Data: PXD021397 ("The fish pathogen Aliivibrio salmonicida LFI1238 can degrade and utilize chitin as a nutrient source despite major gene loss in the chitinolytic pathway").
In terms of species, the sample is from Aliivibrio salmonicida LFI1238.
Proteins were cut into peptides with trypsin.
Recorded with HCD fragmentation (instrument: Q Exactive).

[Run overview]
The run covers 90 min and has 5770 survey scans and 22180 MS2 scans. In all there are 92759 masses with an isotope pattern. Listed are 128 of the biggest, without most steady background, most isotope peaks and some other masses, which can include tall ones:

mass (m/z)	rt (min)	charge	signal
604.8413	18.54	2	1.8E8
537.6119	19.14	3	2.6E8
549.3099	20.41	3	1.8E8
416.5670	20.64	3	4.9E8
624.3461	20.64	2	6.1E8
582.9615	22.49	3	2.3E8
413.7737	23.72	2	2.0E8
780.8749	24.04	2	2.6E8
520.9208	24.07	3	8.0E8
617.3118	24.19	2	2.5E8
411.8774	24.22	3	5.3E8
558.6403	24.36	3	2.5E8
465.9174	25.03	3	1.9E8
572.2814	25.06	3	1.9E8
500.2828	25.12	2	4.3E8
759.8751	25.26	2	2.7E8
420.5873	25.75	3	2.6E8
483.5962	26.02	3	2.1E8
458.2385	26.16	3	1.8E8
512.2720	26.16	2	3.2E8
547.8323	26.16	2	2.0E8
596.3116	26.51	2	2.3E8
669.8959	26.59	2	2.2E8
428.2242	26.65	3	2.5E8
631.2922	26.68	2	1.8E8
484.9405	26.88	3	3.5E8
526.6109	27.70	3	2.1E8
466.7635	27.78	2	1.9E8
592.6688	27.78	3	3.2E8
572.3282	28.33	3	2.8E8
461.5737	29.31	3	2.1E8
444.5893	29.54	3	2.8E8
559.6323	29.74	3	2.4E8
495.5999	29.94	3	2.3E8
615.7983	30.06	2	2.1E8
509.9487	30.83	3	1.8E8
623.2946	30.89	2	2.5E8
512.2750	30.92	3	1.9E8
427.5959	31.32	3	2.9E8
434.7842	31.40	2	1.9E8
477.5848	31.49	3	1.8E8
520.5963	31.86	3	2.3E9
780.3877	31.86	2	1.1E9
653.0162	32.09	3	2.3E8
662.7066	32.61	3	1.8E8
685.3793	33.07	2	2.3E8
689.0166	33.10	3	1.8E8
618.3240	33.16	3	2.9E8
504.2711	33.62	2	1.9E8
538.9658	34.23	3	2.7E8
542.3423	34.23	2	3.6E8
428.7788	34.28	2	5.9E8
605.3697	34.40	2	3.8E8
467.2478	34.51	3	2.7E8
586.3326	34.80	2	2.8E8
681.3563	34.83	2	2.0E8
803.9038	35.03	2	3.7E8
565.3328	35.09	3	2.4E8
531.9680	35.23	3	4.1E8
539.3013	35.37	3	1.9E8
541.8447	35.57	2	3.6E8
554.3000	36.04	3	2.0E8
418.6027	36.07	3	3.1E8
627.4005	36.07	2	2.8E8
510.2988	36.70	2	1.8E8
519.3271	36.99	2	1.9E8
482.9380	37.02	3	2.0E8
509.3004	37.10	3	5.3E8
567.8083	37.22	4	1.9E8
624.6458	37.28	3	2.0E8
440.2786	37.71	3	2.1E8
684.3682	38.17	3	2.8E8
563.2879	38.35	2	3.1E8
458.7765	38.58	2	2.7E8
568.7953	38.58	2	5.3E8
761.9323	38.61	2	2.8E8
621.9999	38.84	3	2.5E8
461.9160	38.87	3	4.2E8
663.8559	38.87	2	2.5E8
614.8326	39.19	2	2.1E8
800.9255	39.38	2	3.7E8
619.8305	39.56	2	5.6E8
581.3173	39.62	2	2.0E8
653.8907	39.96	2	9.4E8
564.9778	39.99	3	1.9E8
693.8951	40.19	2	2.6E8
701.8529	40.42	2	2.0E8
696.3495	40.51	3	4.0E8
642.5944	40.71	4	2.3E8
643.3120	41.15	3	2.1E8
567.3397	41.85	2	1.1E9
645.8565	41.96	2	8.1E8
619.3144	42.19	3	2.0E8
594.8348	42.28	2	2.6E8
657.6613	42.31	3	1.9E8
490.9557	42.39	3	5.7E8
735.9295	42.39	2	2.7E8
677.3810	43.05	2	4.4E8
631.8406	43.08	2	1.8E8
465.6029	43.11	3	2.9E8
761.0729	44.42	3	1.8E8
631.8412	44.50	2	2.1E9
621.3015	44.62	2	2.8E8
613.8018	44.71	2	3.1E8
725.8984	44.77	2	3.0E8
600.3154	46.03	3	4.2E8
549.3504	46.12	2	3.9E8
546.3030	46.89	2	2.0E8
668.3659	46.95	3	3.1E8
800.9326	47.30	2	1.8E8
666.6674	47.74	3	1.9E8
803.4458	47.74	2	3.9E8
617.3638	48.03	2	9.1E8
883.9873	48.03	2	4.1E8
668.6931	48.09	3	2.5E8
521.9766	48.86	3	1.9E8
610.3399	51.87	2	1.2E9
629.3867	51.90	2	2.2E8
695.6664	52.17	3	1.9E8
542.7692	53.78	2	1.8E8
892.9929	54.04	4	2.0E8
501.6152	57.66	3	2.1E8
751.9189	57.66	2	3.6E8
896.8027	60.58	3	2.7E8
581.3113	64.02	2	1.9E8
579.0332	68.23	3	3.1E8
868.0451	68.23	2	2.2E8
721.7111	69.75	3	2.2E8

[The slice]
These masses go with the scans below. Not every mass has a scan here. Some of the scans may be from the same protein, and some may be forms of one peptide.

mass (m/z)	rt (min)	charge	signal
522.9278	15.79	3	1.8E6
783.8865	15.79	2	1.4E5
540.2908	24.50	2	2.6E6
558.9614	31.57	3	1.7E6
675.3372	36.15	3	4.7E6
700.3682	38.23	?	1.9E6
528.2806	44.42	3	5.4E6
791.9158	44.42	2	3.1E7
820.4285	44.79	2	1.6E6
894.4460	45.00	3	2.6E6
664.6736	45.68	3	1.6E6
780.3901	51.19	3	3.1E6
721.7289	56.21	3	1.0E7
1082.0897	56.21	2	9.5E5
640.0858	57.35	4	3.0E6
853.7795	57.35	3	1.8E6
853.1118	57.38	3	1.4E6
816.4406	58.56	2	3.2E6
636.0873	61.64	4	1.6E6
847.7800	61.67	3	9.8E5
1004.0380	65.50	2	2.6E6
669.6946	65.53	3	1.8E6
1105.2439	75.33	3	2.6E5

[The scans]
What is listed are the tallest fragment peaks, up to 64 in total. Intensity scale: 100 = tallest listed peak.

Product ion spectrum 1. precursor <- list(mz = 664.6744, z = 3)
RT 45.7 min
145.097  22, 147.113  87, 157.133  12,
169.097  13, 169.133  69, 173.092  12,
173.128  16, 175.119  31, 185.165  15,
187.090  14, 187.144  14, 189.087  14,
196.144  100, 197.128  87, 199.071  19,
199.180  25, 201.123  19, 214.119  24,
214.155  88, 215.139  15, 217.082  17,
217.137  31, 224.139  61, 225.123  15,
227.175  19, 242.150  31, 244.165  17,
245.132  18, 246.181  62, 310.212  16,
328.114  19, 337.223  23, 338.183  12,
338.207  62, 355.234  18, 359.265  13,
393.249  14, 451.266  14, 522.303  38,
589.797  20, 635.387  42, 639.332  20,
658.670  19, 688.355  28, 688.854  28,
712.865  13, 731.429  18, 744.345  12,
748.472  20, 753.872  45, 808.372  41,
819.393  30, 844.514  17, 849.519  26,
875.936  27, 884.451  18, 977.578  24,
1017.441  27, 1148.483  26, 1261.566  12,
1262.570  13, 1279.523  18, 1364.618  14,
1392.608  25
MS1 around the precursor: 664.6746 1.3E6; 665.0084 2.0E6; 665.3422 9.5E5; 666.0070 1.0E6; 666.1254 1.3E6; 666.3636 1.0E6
Peak identities: y1 at 147.113, y2 at 246.181, y3 at 359.265, y4²⁺ at 244.165, y11²⁺ at 688.355, y12²⁺ at 753.872, y13²⁺ at 819.393, y14²⁺ at 875.936, b2 at 242.150, b3 at 355.234, b2-H2O at 224.139, b2-NH3 at 225.123, b3-H2O at 337.223, b3-NH3 at 338.207, b7-NH3 at 744.345, b13-H2O²⁺ at 808.372, a2 at 214.155, precursor-H2O³⁺ at 658.670, y11²⁺+i at 688.854
Plausible peptides:
  QLLMMSGFDRYYQIVK, probability 99%
Source protein: Aspartate--tRNA ligase (aspS, B6EGJ1)
Likely also present: VNPSTTTSVQQTLLAIYR, charge 3, m/z 664.70; its peaks: y1 at 175.119, b2 at 214.119, y2 at 338.183, y3 at 451.266, y4 at 522.303, y5 at 635.387, y6 at 748.472, y7 at 849.519, y8 at 977.578

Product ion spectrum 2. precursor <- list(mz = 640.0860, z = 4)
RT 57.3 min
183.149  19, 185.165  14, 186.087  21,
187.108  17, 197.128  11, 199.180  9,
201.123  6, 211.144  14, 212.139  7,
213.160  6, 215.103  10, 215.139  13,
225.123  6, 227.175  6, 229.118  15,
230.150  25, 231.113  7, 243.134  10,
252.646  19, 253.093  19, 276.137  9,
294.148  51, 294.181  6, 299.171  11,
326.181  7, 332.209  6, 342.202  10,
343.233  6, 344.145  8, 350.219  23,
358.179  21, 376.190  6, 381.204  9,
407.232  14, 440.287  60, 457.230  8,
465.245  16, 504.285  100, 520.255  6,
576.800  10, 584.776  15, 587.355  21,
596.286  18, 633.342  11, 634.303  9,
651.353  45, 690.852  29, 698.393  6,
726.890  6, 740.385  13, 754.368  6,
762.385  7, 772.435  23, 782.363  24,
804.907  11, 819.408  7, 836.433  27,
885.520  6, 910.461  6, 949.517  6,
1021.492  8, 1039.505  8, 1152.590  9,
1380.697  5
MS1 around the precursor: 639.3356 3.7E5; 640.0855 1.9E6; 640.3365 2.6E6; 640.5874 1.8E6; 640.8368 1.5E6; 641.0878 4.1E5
Peak identities: y2 at 294.148, y3 at 407.232, y4 at 504.285, y4²⁺ at 252.646, y5 at 651.353, y5²⁺ at 326.181, y7 at 836.433, y8 at 949.517, b2 at 213.160, b3 at 350.219, b4 at 465.245, b5 at 596.286, b6 at 782.363, b7 at 910.461, b8 at 1039.505, b8²⁺ at 520.255, b9 at 1152.590, b9²⁺ at 576.800, b10²⁺ at 633.342, b11 at 1380.697, b11²⁺ at 690.852, b12²⁺ at 740.385, b13²⁺ at 804.907, y2-CH4SO at 230.150, y2-H2O at 276.137, y3-CH4SO at 343.233, y4-CH4SO at 440.287, y5-CH4SO at 587.355, y5-CH4SO²⁺ at 294.181, y6-NH3 at 762.385, y7-CH4SO at 772.435, y7-NH3 at 819.408, y8-CH4SO at 885.520, b3-H2O at 332.209, b8-H2O at 1021.492, a2 at 185.165, a6 at 754.368, int(PI-CO) at 183.149, int(GQ) at 186.087, int(DV-CO) at 187.108, int(LL-CO) at 199.180, int(LD-CO) at 201.123, int(PI) at 211.144, int(DV) at 215.103, int(EL-CO) at 215.139, int(EL-H2O) at 225.123, int(LL) at 227.175, int(LD) at 229.118, int(EL) at 243.134, int(HD) at 253.093, int(LGQ) at 299.171, int(LLD) at 342.202, int(DVE) at 344.145, int(PIM(ox)) at 358.179, int(LDVE) at 457.230
Plausible peptides:
  LVHDMWKELLDVELGQFPIM(ox)K, probability 99%
Source protein: Aspartate--tRNA ligase (aspS, B6EGJ1)

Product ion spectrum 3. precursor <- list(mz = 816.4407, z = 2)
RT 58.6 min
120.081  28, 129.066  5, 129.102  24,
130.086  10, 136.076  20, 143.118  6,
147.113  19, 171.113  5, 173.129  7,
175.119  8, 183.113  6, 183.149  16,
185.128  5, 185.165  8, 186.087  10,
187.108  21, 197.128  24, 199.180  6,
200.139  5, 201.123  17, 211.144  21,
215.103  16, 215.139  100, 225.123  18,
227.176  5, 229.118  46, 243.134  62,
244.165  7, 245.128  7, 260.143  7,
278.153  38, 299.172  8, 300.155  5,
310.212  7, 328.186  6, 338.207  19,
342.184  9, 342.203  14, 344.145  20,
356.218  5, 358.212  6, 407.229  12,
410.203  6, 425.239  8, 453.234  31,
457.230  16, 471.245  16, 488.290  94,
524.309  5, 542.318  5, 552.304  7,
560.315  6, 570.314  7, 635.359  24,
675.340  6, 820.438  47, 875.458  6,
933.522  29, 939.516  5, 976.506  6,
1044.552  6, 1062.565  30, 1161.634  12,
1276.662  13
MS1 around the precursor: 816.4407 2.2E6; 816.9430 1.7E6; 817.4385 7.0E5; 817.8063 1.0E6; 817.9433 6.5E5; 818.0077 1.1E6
Peak identities: y1 at 147.113, y2 at 278.153, y4 at 488.290, y5 at 635.359, y7 at 820.438, y8 at 933.522, y9 at 1062.565, y10 at 1161.634, y11 at 1276.662, b2 at 243.134, b3 at 356.218, b4 at 471.245, b5 at 570.314, y1-H2O at 129.102, y1-NH3 at 130.086, y2-H2O at 260.143, y9-H2O at 1044.552, b2-H2O at 225.123, b3-H2O at 338.207, b4-H2O at 453.234, b5-H2O at 552.304, a2 at 215.139, a5 at 542.318, int(LG-CO) at 143.118, int(LG) at 171.113, int(PI-CO) at 183.149, int(GQ) at 186.087, int(DV-CO) at 187.108, int(LL-CO) at 199.180, int(LD-CO) at 201.123, int(PI) at 211.144, int(DV) at 215.103, int(LL) at 227.176, int(LD) at 229.118, int(FP) at 245.128, int(LGQ) at 299.172, int(ELG) at 300.155, int(LDV) at 328.186, int(PIM) at 342.184, int(LLD) at 342.203, int(DVE) at 344.145, int(FPI) at 358.212, int(LDVE) at 457.230, imm F at 120.081
Plausible peptides:
  ELLDVELGQFPIMK, probability 99%
Source protein: Aspartate--tRNA ligase (aspS, B6EGJ1)

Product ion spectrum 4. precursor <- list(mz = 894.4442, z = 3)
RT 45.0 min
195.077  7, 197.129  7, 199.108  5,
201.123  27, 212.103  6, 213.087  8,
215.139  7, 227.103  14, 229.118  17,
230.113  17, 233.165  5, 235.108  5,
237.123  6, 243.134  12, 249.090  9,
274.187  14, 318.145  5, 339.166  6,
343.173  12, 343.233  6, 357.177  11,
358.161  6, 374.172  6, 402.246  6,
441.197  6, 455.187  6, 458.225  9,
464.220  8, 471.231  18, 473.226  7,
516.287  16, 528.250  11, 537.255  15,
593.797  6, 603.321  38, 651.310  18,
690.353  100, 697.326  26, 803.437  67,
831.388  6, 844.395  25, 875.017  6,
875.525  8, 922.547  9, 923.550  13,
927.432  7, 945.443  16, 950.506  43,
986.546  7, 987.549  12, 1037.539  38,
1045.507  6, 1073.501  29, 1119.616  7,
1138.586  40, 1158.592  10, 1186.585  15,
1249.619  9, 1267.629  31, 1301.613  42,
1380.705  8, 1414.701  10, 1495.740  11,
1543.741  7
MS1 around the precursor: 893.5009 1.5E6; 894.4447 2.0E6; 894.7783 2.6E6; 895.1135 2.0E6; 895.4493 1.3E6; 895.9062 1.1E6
Peak identities: y2 at 274.187, y3 at 402.246, y4 at 516.287, y5 at 603.321, y6 at 690.353, y7 at 803.437, y8 at 950.506, y9 at 1037.539, y10 at 1138.586, y11 at 1267.629, y12 at 1380.705, y13 at 1495.740, b3 at 343.173, b4 at 471.231, b6 at 697.326, b7 at 844.395, b8 at 945.443, b8²⁺ at 473.226, b9 at 1073.501, b9²⁺ at 537.255, b10 at 1186.585, b10²⁺ at 593.797, b11 at 1301.613, b11²⁺ at 651.310, b12 at 1414.701, b13 at 1543.741, y11-H2O at 1249.619, b8-H2O at 927.432, b8-H2O²⁺ at 464.220, b9-H2O²⁺ at 528.250, a9 at 1045.507, a10 at 1158.592, int(PE-CO) at 199.108, int(LS) at 201.123, int(TQ-H2O) at 212.103, int(IE-CO) at 215.139, int(PE) at 227.103, int(ID) at 229.118, int(TQ) at 230.113, int(SF) at 235.108, int(IE) at 243.134, int(QID) at 357.177, int(DIE) at 358.161, int(PEF) at 374.172, int(TQID) at 458.225
Plausible peptides:
  ADRQPEFTQIDIETSFLSSNQVR, probability 99%
Source protein: Aspartate--tRNA ligase (aspS, B6EGJ1)

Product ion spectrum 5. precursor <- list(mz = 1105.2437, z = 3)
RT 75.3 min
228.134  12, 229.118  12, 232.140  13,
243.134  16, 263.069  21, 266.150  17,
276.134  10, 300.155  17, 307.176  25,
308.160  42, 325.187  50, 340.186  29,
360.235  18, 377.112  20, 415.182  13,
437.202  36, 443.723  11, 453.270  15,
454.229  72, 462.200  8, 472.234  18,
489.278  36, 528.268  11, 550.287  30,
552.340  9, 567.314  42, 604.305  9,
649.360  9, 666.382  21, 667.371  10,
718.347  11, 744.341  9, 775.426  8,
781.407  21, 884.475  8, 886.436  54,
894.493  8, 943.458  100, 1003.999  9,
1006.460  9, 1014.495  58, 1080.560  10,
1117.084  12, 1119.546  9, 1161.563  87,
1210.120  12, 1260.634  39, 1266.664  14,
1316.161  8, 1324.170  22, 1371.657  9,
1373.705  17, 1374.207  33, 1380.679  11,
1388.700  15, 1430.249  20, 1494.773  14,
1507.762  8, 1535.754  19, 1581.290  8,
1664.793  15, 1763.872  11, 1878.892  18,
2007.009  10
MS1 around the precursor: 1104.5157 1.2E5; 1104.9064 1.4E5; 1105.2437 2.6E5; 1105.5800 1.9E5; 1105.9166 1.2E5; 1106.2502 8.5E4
Peak identities: y2 at 232.140, y3 at 360.235, y4 at 489.278, y5 at 604.305, y6 at 718.347, y8 at 886.436, y8²⁺ at 443.723, y9 at 943.458, y9²⁺ at 472.234, y10 at 1014.495, y11 at 1161.563, y12 at 1260.634, y13 at 1388.700, y14 at 1535.754, y15 at 1664.793, y16 at 1763.872, y17 at 1878.892, y18 at 2007.009, y18²⁺ at 1003.999, y20²⁺ at 1117.084, y22²⁺ at 1210.120, y23²⁺ at 1266.664, y24²⁺ at 1324.170, y25²⁺ at 1373.705, y26²⁺ at 1430.249, y27²⁺ at 1494.773, b3 at 325.187, b4 at 454.229, b5 at 567.314, b6 at 666.382, b7 at 781.407, b8 at 894.493, b10 at 1080.560, b14²⁺ at 775.426, y13-NH3 at 1371.657, b3-H2O at 307.176, b3-NH3 at 308.160, b4-NH3 at 437.202, b5-NH3 at 550.287, b6-NH3 at 649.360, int(QV) at 228.134, int(DI) at 229.118, int(LE) at 243.134, int(FQ) at 276.134, int(DIA) at 300.155, int(PLE) at 340.186, int(DIAD) at 415.182, int(PLEL) at 453.270, int(PLELV) at 552.340, y25²⁺+i at 1374.207
Plausible peptides:
  NPLELVDIADLLKDVEFQVFAGPANDEKGR as its M+1 isotope, probability 99%
Source protein: Aspartate--tRNA ligase (aspS, B6EGJ1)

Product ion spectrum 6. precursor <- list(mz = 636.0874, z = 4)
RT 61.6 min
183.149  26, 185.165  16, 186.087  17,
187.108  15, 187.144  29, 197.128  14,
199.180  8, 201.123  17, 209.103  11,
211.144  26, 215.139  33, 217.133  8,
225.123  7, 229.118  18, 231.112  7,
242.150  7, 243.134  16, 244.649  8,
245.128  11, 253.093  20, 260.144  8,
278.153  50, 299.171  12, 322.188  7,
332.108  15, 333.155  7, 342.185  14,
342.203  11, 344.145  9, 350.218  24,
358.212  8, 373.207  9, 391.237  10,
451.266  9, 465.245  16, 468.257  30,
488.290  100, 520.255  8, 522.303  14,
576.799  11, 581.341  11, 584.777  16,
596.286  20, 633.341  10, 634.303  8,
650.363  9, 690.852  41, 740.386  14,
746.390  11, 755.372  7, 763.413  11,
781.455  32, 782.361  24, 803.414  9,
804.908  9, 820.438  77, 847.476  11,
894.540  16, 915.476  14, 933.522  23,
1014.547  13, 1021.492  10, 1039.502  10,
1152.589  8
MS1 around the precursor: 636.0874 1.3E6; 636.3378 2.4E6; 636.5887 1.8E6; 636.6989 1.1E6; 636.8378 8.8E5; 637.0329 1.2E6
Relative to scan 2, this peptide measures about 15.99 Da lighter. Recurring here: scan 2's b8, b8²⁺, b9, b9²⁺, b10²⁺, b11²⁺, b12²⁺ and b13²⁺. Shifted by that mass, divided by the ion's charge: that scan's y2 to 278.153, y3 to 391.237, y4 to 488.290, y4²⁺ to 244.649, y7 to 820.438.
Peak identities: y2 at 278.153, y3 at 391.237, y4 at 488.290, y4²⁺ at 244.649, y6 at 763.413, y7 at 820.438, y8 at 933.522, b3 at 350.218, b4 at 465.245, b5 at 596.286, b6 at 782.361, b8 at 1039.502, b8²⁺ at 520.255, b9 at 1152.589, b9²⁺ at 576.799, b10²⁺ at 633.341, b11²⁺ at 690.852, b12²⁺ at 740.386, b13²⁺ at 804.908, y2-H2O at 260.144, y6-NH3 at 746.390, y7-NH3 at 803.414, b8-H2O at 1021.492, a2 at 185.165, int(PI-CO) at 183.149, int(GQ) at 186.087, int(LD-CO) at 201.123, int(PI) at 211.144, int(FP-CO) at 217.133, int(EL-H2O) at 225.123, int(LD) at 229.118, int(EL) at 243.134, int(FP) at 245.128, int(HD) at 253.093, int(LGQ) at 299.171, int(GQF) at 333.155, int(PIM) at 342.185, int(LLD) at 342.203, int(DVE) at 344.145, int(FPI) at 358.212
Plausible peptides:
  LVHDMWKELLDVELGQFPIMK, probability 99%
Source protein: Aspartate--tRNA ligase (aspS, B6EGJ1)
Likely also present: LTSDEIKQVISLIHAQL, charge 3, m/z 636.70; its peaks: b2 at 215.139, y4 at 468.257, y5 at 581.341, y7 at 781.455, y8 at 894.540, b8 at 915.476, b9 at 1014.547

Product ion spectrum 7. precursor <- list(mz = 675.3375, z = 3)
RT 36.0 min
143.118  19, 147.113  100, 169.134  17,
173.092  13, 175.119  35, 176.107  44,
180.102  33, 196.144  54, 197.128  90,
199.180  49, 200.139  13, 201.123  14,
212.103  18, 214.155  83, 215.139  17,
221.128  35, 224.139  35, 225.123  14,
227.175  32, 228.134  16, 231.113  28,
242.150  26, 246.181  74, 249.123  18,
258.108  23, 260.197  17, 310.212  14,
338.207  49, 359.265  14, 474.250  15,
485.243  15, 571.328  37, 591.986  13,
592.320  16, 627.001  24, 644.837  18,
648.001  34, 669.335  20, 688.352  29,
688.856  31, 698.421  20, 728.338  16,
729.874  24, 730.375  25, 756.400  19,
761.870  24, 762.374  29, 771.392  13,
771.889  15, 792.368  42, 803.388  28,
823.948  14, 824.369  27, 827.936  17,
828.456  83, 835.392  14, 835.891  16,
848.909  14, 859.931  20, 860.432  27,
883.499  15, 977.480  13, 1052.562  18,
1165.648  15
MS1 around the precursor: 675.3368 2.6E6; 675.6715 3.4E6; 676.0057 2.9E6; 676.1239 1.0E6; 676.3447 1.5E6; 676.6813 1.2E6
Against scan 1, this peptide measures about 31.99 Da heavier. Recurring here: scan 1's b2, y1, y2, y3 and y11²⁺. Shifted by that mass, divided by the ion's charge: scan 1's y13²⁺ to 835.392.
Peak identities: y1 at 147.113, y2 at 246.181, y3 at 359.265, y10²⁺ at 644.837, y11²⁺ at 688.352, y12²⁺ at 761.870, y13²⁺ at 835.392, b2 at 242.150, y12-CH4SO²⁺ at 729.874, y13-CH4SO²⁺ at 803.388, b2-H2O at 224.139, b2-NH3 at 225.123, b3-NH3 at 338.207, b4-NH3 at 485.243, b13-H2O²⁺ at 824.369, a2 at 214.155, precursor-H2O³⁺ at 669.335, y11²⁺+i at 688.856, y12-CH4SO²⁺+i at 730.375, y12²⁺+i at 762.374, y13²⁺+i at 835.891
Plausible peptides:
  QLLM(ox)M(ox)SGFDRYYQIVK, probability 99%
Source protein: Aspartate--tRNA ligase (aspS, B6EGJ1)

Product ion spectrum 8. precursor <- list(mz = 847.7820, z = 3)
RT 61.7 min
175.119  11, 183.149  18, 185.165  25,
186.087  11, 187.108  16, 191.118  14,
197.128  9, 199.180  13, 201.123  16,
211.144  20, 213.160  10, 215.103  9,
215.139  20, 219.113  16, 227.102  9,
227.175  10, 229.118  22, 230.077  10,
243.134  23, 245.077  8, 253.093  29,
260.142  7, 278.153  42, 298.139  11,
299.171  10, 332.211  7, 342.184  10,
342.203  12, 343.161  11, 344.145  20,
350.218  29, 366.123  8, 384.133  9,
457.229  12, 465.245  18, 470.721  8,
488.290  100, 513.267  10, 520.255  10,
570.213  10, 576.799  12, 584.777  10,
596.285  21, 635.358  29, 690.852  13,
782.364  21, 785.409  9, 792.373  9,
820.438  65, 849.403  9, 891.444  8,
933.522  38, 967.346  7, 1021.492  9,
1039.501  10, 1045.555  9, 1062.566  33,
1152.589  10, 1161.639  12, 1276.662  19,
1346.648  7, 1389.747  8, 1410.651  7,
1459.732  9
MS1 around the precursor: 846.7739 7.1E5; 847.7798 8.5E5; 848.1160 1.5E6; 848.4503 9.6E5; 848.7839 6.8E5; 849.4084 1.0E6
The same neutral mass as scan 6, in a different charge state and at about the same time. The peaks in common include that scan's b8²⁺, b9, b9²⁺, b11²⁺, y2, y4, y7 and y8.
Peak identities: y2 at 278.153, y4 at 488.290, y5 at 635.358, y7 at 820.438, y8 at 933.522, y9 at 1062.566, y10 at 1161.639, y11 at 1276.662, y12 at 1389.747, b2 at 213.160, b3 at 350.218, b4 at 465.245, b5 at 596.285, b6 at 782.364, b8 at 1039.501, b8²⁺ at 520.255, b9 at 1152.589, b9²⁺ at 576.799, b11²⁺ at 690.852, y2-H2O at 260.142, b3-H2O at 332.211, b8-H2O at 1021.492, a2 at 185.165, int(PI-CO) at 183.149, int(GQ) at 186.087, int(DV-CO) at 187.108, int(LL-CO) at 199.180, int(LD-CO) at 201.123, int(PI) at 211.144, int(DV) at 215.103, int(EL-CO) at 215.139, int(LL) at 227.175, int(LD) at 229.118, int(EL) at 243.134, int(HD) at 253.093, int(LGQ) at 299.171, int(PIM) at 342.184, int(LLD) at 342.203, int(DVE) at 344.145, int(HDM) at 384.133, int(LDVE) at 457.229, int(HDMW) at 570.213
Plausible peptides:
  LVHDMWKELLDVELGQFPIMK, probability 99%
Source protein: Aspartate--tRNA ligase (aspS, B6EGJ1)

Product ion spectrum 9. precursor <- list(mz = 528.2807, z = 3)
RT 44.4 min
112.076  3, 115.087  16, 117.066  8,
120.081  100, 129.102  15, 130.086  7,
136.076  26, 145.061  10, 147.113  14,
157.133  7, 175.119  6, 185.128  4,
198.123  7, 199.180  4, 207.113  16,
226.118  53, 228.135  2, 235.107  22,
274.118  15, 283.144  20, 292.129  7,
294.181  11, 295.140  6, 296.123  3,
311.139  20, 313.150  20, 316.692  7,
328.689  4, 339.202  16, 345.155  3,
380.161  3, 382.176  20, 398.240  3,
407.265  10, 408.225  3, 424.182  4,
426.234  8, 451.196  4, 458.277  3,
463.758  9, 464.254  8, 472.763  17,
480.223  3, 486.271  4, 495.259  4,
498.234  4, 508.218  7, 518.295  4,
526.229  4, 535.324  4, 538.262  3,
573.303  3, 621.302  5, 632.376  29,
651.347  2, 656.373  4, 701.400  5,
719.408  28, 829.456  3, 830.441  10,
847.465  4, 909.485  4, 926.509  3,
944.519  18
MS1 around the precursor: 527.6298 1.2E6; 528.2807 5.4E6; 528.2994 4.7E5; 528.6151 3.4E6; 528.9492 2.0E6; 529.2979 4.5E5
Peak identities: y1 at 147.113, y2 at 294.181, y3 at 407.265, y4 at 535.324, y5 at 632.376, y5²⁺ at 316.692, y6 at 719.408, y7 at 847.465, y8 at 944.519, y8²⁺ at 472.763, b2 at 145.061, b3 at 292.129, b5 at 526.229, y1-H2O at 129.102, y1-NH3 at 130.086, y4-NH3 at 518.295, y6-H2O at 701.400, y7-H2O at 829.456, y7-NH3 at 830.441, y8-H2O at 926.509, y8-H2O²⁺ at 463.758, y8-NH3²⁺ at 464.254, b3-H2O at 274.118, b5-H2O at 508.218, b6-H2O at 621.302, a2 at 117.066, a5 at 498.234, int(AL-CO) at 157.133, int(AL) at 185.128, int(PQ-CO) at 198.123, int(SF-CO) at 207.113, int(PQ) at 226.118, int(SF) at 235.107, int(FY-CO) at 283.144, int(PQS-H2O) at 295.140, int(FY) at 311.139, int(PQS) at 313.150, int(LPQ) at 339.202, int(FYA) at 382.176, int(LPQS) at 426.234, int(PQLF) at 486.271, int(FYAL) at 495.259, int(PQSPQ) at 538.262, int(PQSPQL) at 651.347, imm F at 120.081, imm Y at 136.076
Plausible peptides:
  GSFYALPQSPQLFK, probability 99%
Source protein: Aspartate--tRNA ligase (aspS, B6EGJ1)

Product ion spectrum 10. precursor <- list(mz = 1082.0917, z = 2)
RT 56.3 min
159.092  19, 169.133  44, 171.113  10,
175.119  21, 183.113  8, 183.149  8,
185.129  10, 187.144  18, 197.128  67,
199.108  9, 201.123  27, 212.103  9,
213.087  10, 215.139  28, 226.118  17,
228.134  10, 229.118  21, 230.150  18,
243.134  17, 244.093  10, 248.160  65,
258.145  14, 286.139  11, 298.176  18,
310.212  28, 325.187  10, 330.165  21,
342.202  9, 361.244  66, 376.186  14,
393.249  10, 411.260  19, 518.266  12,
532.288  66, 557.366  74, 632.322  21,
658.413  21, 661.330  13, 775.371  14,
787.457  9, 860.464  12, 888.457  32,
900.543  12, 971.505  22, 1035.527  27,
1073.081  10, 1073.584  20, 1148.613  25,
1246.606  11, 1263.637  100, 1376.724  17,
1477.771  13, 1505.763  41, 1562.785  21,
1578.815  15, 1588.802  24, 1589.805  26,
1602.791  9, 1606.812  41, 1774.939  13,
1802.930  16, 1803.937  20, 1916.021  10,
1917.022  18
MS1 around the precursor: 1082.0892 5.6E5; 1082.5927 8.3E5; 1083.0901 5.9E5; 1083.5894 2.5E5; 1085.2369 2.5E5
Peak identities: y2 at 248.160, y3 at 361.244, y5 at 557.366, y6 at 658.413, y7 at 787.457, y8 at 900.543, b4 at 532.288, b5 at 661.330, b6 at 775.371, b7 at 888.457, b8 at 1035.527, b9 at 1148.613, b10 at 1263.637, b10²⁺ at 632.322, b11 at 1376.724, b12 at 1505.763, b13 at 1606.812, b15 at 1802.930, b16 at 1916.021, y2-H2O at 230.150, b10-NH3 at 1246.606, b13-H2O at 1588.802, a7 at 860.464, a12 at 1477.771, a13 at 1578.815, a15 at 1774.939, precursor-H2O²⁺ at 1073.081, precursor-NH3²⁺ at 1073.584, int(PV-CO) at 169.133, int(TP-CO) at 171.113, int(LT-CO) at 187.144, int(PV) at 197.128, int(TP) at 199.108, int(LD-CO) at 201.123, int(LT) at 215.139, int(NL) at 228.134, int(LD) at 229.118, int(IE) at 243.134, int(EN) at 244.093, int(TPV) at 298.176, int(PVL) at 310.212, int(LDI) at 342.202, int(FLD) at 376.186, int(TPVL) at 411.260, b13-H2O+i at 1589.805, b15+i at 1803.937, b16+i at 1917.022
Plausible peptides:
  RFLDENLFLDIETPVLTK, probability 99%
Source protein: Aspartate--tRNA ligase (aspS, B6EGJ1)

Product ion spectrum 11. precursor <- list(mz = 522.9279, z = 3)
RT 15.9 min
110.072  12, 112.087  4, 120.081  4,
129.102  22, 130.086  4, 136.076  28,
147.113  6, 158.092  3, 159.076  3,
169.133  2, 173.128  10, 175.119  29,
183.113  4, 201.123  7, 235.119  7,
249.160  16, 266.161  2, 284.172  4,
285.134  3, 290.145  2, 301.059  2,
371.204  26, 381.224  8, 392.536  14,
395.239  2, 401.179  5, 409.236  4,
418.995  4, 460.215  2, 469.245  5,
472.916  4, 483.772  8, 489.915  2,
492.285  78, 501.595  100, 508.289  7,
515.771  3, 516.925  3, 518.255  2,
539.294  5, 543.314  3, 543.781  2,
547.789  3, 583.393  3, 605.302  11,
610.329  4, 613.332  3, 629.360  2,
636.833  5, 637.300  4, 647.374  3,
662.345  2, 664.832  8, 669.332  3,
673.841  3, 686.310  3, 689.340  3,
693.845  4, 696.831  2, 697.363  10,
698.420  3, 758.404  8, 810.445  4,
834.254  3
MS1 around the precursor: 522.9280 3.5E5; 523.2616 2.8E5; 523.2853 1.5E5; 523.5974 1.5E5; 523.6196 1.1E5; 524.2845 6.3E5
Peak identities: y1 at 175.119, y2 at 290.145, y9³⁺ at 392.536, b6²⁺ at 409.236, b11²⁺ at 696.831, y1-NH3 at 158.092, y4-CH4SO at 460.215, y6-CH4SO at 686.310, y10-NH3²⁺ at 637.300, y11-NH3²⁺ at 693.845, a2 at 249.160, precursor-CH4SO³⁺ at 501.595, precursor-H2O³⁺ at 516.925, imm R-NH3 at 112.087, imm Y at 136.076
Plausible peptides:
  YIDLRRPEM(ox)SDR, probability 90%
Source protein: Aspartate--tRNA ligase (aspS, B6EGJ1)

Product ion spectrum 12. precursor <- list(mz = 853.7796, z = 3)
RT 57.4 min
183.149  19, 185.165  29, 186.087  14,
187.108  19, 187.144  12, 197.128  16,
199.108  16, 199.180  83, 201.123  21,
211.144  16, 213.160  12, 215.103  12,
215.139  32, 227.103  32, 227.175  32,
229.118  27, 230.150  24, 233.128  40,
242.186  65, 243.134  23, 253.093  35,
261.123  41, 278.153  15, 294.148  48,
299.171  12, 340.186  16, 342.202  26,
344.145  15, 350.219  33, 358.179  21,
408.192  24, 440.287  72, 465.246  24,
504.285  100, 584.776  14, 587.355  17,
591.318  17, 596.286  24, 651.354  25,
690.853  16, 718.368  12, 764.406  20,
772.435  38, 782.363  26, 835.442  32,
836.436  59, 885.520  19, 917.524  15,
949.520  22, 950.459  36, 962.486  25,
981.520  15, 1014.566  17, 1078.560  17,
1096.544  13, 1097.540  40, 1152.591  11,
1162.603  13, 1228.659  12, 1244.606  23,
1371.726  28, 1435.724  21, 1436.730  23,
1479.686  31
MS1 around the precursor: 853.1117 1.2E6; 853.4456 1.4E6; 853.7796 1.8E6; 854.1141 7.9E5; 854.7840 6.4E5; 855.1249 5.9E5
Peak identities: y2 at 294.148, y4 at 504.285, y5 at 651.354, y7 at 836.436, y8 at 949.520, y9 at 1078.560, y16²⁺ at 981.520, b2 at 213.160, b3 at 350.219, b4 at 465.246, b4²⁺ at 233.128, b5 at 596.286, b6 at 782.363, b9 at 1152.591, b11²⁺ at 690.853, y2-CH4SO at 230.150, y4-CH4SO at 440.287, y5-CH4SO at 587.355, y7-CH4SO at 772.435, y8-CH4SO at 885.520, y9-CH4SO at 1014.566, y11-CH4SO at 1228.659, a2 at 185.165, int(LGQ) at 299.171, int(LLD) at 342.202, int(DVE) at 344.145, int(PIM(ox)) at 358.179
Plausible peptides:
  LVHDMWKELLDVELGQFPIM(ox)K as its M+2 isotope, probability 99%
Source protein: Aspartate--tRNA ligase (aspS, B6EGJ1)

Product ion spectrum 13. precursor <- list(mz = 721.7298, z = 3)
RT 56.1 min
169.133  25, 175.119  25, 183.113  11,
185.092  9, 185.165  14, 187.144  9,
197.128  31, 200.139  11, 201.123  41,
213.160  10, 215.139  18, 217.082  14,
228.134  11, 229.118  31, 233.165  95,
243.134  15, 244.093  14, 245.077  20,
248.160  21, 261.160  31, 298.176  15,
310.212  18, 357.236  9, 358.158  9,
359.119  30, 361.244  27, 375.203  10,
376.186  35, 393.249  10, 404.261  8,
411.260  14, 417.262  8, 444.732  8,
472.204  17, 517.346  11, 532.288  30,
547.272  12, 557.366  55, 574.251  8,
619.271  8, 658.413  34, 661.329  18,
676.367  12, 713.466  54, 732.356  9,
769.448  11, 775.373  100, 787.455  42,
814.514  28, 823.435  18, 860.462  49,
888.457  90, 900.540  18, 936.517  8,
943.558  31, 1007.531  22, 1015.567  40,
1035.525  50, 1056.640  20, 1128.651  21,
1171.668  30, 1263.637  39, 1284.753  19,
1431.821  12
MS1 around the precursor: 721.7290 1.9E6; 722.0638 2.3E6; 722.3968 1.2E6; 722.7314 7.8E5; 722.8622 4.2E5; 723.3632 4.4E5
The same neutral mass as scan 10, at another charge and at about the same time. The peaks in common include scan 10's b8, b10, y2, y3, y5, y6, y7 and y8.
Peak identities: y2 at 248.160, y3 at 361.244, y5 at 557.366, y6 at 658.413, y7 at 787.455, y8 at 900.540, y9 at 1015.567, y10 at 1128.651, b3 at 417.262, b4 at 532.288, b5 at 661.329, b6 at 775.373, b7 at 888.457, b7²⁺ at 444.732, b8 at 1035.525, b10 at 1263.637, y7-H2O at 769.448, a7 at 860.462, a8 at 1007.531, int(TPV) at 298.176, int(PVL) at 310.212, int(LDE) at 358.158, int(DEN) at 359.119, int(NLF) at 375.203, int(FLD) at 376.186, int(TPVL) at 411.260, int(LDEN) at 472.204
Plausible peptides:
  RFLDENLFLDIETPVLTK, probability 99%
Source protein: Aspartate--tRNA ligase (aspS, B6EGJ1)

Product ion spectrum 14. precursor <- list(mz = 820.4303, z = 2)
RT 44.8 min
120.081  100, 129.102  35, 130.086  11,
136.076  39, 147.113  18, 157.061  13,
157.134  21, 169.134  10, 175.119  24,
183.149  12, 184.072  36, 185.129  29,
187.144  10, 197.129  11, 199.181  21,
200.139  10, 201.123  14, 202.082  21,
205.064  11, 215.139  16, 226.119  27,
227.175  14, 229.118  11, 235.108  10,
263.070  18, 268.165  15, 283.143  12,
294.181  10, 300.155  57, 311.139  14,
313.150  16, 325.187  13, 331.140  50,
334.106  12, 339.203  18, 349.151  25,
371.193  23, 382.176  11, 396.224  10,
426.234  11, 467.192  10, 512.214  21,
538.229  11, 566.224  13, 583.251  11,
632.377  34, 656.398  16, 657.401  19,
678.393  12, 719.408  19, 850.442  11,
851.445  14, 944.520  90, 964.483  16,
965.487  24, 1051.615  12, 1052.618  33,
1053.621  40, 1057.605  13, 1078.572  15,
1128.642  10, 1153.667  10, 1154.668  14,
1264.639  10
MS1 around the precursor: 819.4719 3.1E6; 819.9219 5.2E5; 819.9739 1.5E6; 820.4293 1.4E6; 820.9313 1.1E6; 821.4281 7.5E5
Compared with scan 9, the neutral mass is about 57.03 Da heavier. Shared peaks include that scan's y1, y2, y5, y6 and y8. Moved by the same mass: scan 9's b2 to 202.082, b3 to 349.151, b5 to 583.251.
Peak identities: y1 at 147.113, y2 at 294.181, y5 at 632.377, y6 at 719.408, y8 at 944.520, y9 at 1057.605, y10 at 1128.642, b2 at 202.082, b3 at 349.151, b4 at 512.214, b5 at 583.251, y1-H2O at 129.102, y1-NH3 at 130.086, b2-H2O at 184.072, b3-H2O at 331.140, int(PQS) at 313.150, int(LPQ) at 339.203, int(FYA) at 382.176, int(LPQS) at 426.234, imm F at 120.081, imm Y at 136.076
Plausible peptides:
  (cam)-GSFYALPQSPQLFK, probability 70%
Source protein: Aspartate--tRNA ligase (aspS, B6EGJ1), if the peptide is right

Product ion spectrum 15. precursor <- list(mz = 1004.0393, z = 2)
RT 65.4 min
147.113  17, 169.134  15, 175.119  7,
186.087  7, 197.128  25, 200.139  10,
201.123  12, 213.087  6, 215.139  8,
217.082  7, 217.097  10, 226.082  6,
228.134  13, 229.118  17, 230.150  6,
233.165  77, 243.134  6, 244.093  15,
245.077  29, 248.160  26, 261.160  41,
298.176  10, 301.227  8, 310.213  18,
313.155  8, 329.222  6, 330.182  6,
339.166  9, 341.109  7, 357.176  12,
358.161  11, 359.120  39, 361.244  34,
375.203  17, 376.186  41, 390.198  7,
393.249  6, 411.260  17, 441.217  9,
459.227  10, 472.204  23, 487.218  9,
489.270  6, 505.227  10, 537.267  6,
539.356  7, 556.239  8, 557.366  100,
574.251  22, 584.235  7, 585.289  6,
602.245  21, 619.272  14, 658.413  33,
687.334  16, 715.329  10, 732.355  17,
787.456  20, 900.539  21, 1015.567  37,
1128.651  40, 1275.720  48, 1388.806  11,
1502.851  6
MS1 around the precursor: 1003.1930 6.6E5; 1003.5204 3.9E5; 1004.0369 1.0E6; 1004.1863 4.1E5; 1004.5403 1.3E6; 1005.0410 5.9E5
Relative to scan 13, the neutral mass is about 156.10 Da lighter. Shared peaks include that scan's y2, y3, y5, y6, y7, y8, y9 and y10. Moved by the same mass: that scan's b3 to 261.160 (b2 here), b4 to 376.186 (b3 here), b5 to 505.227 (b4 here), b6 to 619.272 (b5 here), b7 to 732.355 (b6 here).
Peak identities: y1 at 147.113, y2 at 248.160, y3 at 361.244, y5 at 557.366, y6 at 658.413, y7 at 787.456, y8 at 900.539, y9 at 1015.567, y10 at 1128.651, y11 at 1275.720, y12 at 1388.806, y13 at 1502.851, b2 at 261.160, b3 at 376.186, b4 at 505.227, b5 at 619.272, b6 at 732.355, y2-H2O at 230.150, y5-H2O at 539.356, b4-H2O at 487.218, b5-NH3 at 602.245, b6-NH3 at 715.329, a2 at 233.165, int(PV-CO) at 169.134, int(PV) at 197.128, int(NL-CO) at 200.139, int(LD-CO) at 201.123, int(LT) at 215.139, int(DE-CO) at 217.082, int(EN-H2O) at 226.082, int(NL) at 228.134, int(LD) at 229.118, int(IE) at 243.134, int(EN) at 244.093, int(DE) at 245.077, int(TPV) at 298.176, int(PVL) at 310.213, int(ENL-H2O) at 339.166, int(DEN-H2O) at 341.109, int(ENL) at 357.176, int(LDE) at 358.161, int(DEN) at 359.120, int(NLF) at 375.203, int(TPVL) at 411.260, int(LDEN) at 472.204, int(LFLD) at 489.270
Plausible peptides:
  FLDENLFLDIETPVLTK, probability 99%
Source protein: Aspartate--tRNA ligase (aspS, B6EGJ1)

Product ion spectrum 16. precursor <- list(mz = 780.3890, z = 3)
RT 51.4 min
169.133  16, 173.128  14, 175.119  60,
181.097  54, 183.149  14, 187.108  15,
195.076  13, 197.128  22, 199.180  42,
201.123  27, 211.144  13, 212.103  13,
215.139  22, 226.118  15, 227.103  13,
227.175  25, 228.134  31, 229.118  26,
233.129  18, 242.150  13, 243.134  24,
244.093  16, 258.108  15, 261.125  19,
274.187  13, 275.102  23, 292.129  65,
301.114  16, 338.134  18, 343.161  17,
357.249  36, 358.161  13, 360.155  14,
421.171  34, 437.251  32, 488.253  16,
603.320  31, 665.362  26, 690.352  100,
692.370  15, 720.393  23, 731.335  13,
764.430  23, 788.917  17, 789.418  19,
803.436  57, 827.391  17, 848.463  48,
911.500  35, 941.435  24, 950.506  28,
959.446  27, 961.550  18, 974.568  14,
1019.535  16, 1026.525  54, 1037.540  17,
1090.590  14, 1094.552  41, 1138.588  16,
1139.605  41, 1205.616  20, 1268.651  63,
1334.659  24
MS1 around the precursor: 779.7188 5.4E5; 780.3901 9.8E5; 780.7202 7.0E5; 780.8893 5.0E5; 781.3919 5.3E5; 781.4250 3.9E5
Compared with scan 4, this peptide measures about 342.17 Da lighter. The peaks in common include that scan's y2, y5, y6, y7, y8, y9 and y10. Shifted by that mass: scan 4's b9 to 731.335 (b6 here), b11 to 959.446 (b8 here).
Peak identities: y1 at 175.119, y2 at 274.187, y5 at 603.320, y6 at 690.352, y7 at 803.436, y8 at 950.506, y9 at 1037.540, y10 at 1138.588, b2 at 226.118, b6 at 731.335, b8 at 959.446, y9-H2O at 1019.535, b3-NH3 at 338.134, b7-NH3 at 827.391, b8-H2O at 941.435, int(DIE) at 358.161
Plausible peptides:
  QPEFTQIDIETSFLSSNQVR, probability 99%
Source protein: Aspartate--tRNA ligase (aspS, B6EGJ1)

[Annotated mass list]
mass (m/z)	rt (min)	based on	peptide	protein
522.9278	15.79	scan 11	YIDLRRPEM(ox)SDR	aspS
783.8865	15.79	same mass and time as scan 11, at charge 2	YIDLRRPEM(ox)SDR	aspS
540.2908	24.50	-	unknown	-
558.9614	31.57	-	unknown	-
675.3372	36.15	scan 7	QLLM(ox)M(ox)SGFDRYYQIVK	aspS
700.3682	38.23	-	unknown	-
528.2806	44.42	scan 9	GSFYALPQSPQLFK	aspS
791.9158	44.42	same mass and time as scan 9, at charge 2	GSFYALPQSPQLFK	aspS
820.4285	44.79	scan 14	(cam)-GSFYALPQSPQLFK (uncertain)	aspS, if the peptide is right
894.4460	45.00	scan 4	ADRQPEFTQIDIETSFLSSNQVR	aspS
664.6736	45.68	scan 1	QLLMMSGFDRYYQIVK	aspS
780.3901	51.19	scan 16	QPEFTQIDIETSFLSSNQVR	aspS
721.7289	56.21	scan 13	RFLDENLFLDIETPVLTK	aspS
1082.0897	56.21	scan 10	RFLDENLFLDIETPVLTK	aspS
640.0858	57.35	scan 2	LVHDMWKELLDVELGQFPIM(ox)K	aspS
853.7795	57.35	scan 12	LVHDMWKELLDVELGQFPIM(ox)K as its M+2 isotope	aspS
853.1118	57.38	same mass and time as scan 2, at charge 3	LVHDMWKELLDVELGQFPIM(ox)K	aspS
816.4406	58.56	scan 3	ELLDVELGQFPIMK	aspS
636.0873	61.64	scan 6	LVHDMWKELLDVELGQFPIMK	aspS
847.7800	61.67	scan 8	LVHDMWKELLDVELGQFPIMK	aspS
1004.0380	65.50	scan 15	FLDENLFLDIETPVLTK	aspS
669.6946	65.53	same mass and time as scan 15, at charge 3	FLDENLFLDIETPVLTK	aspS
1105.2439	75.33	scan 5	NPLELVDIADLLKDVEFQVFAGPANDEKGR as its M+1 isotope	aspS

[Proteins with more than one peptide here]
- Scans 1, 2, 3, 4, 5, 6, 7, 8, 9, 10, 11, 12, 13, 15 and 16: 10 peptides of Aspartate--tRNA ligase (aspS, B6EGJ1). These scans cover residues 126-137, 150-167, 185-214, 223-245, 251-271 and 288-317 of its 591 residues. Scan 14 may belong here too.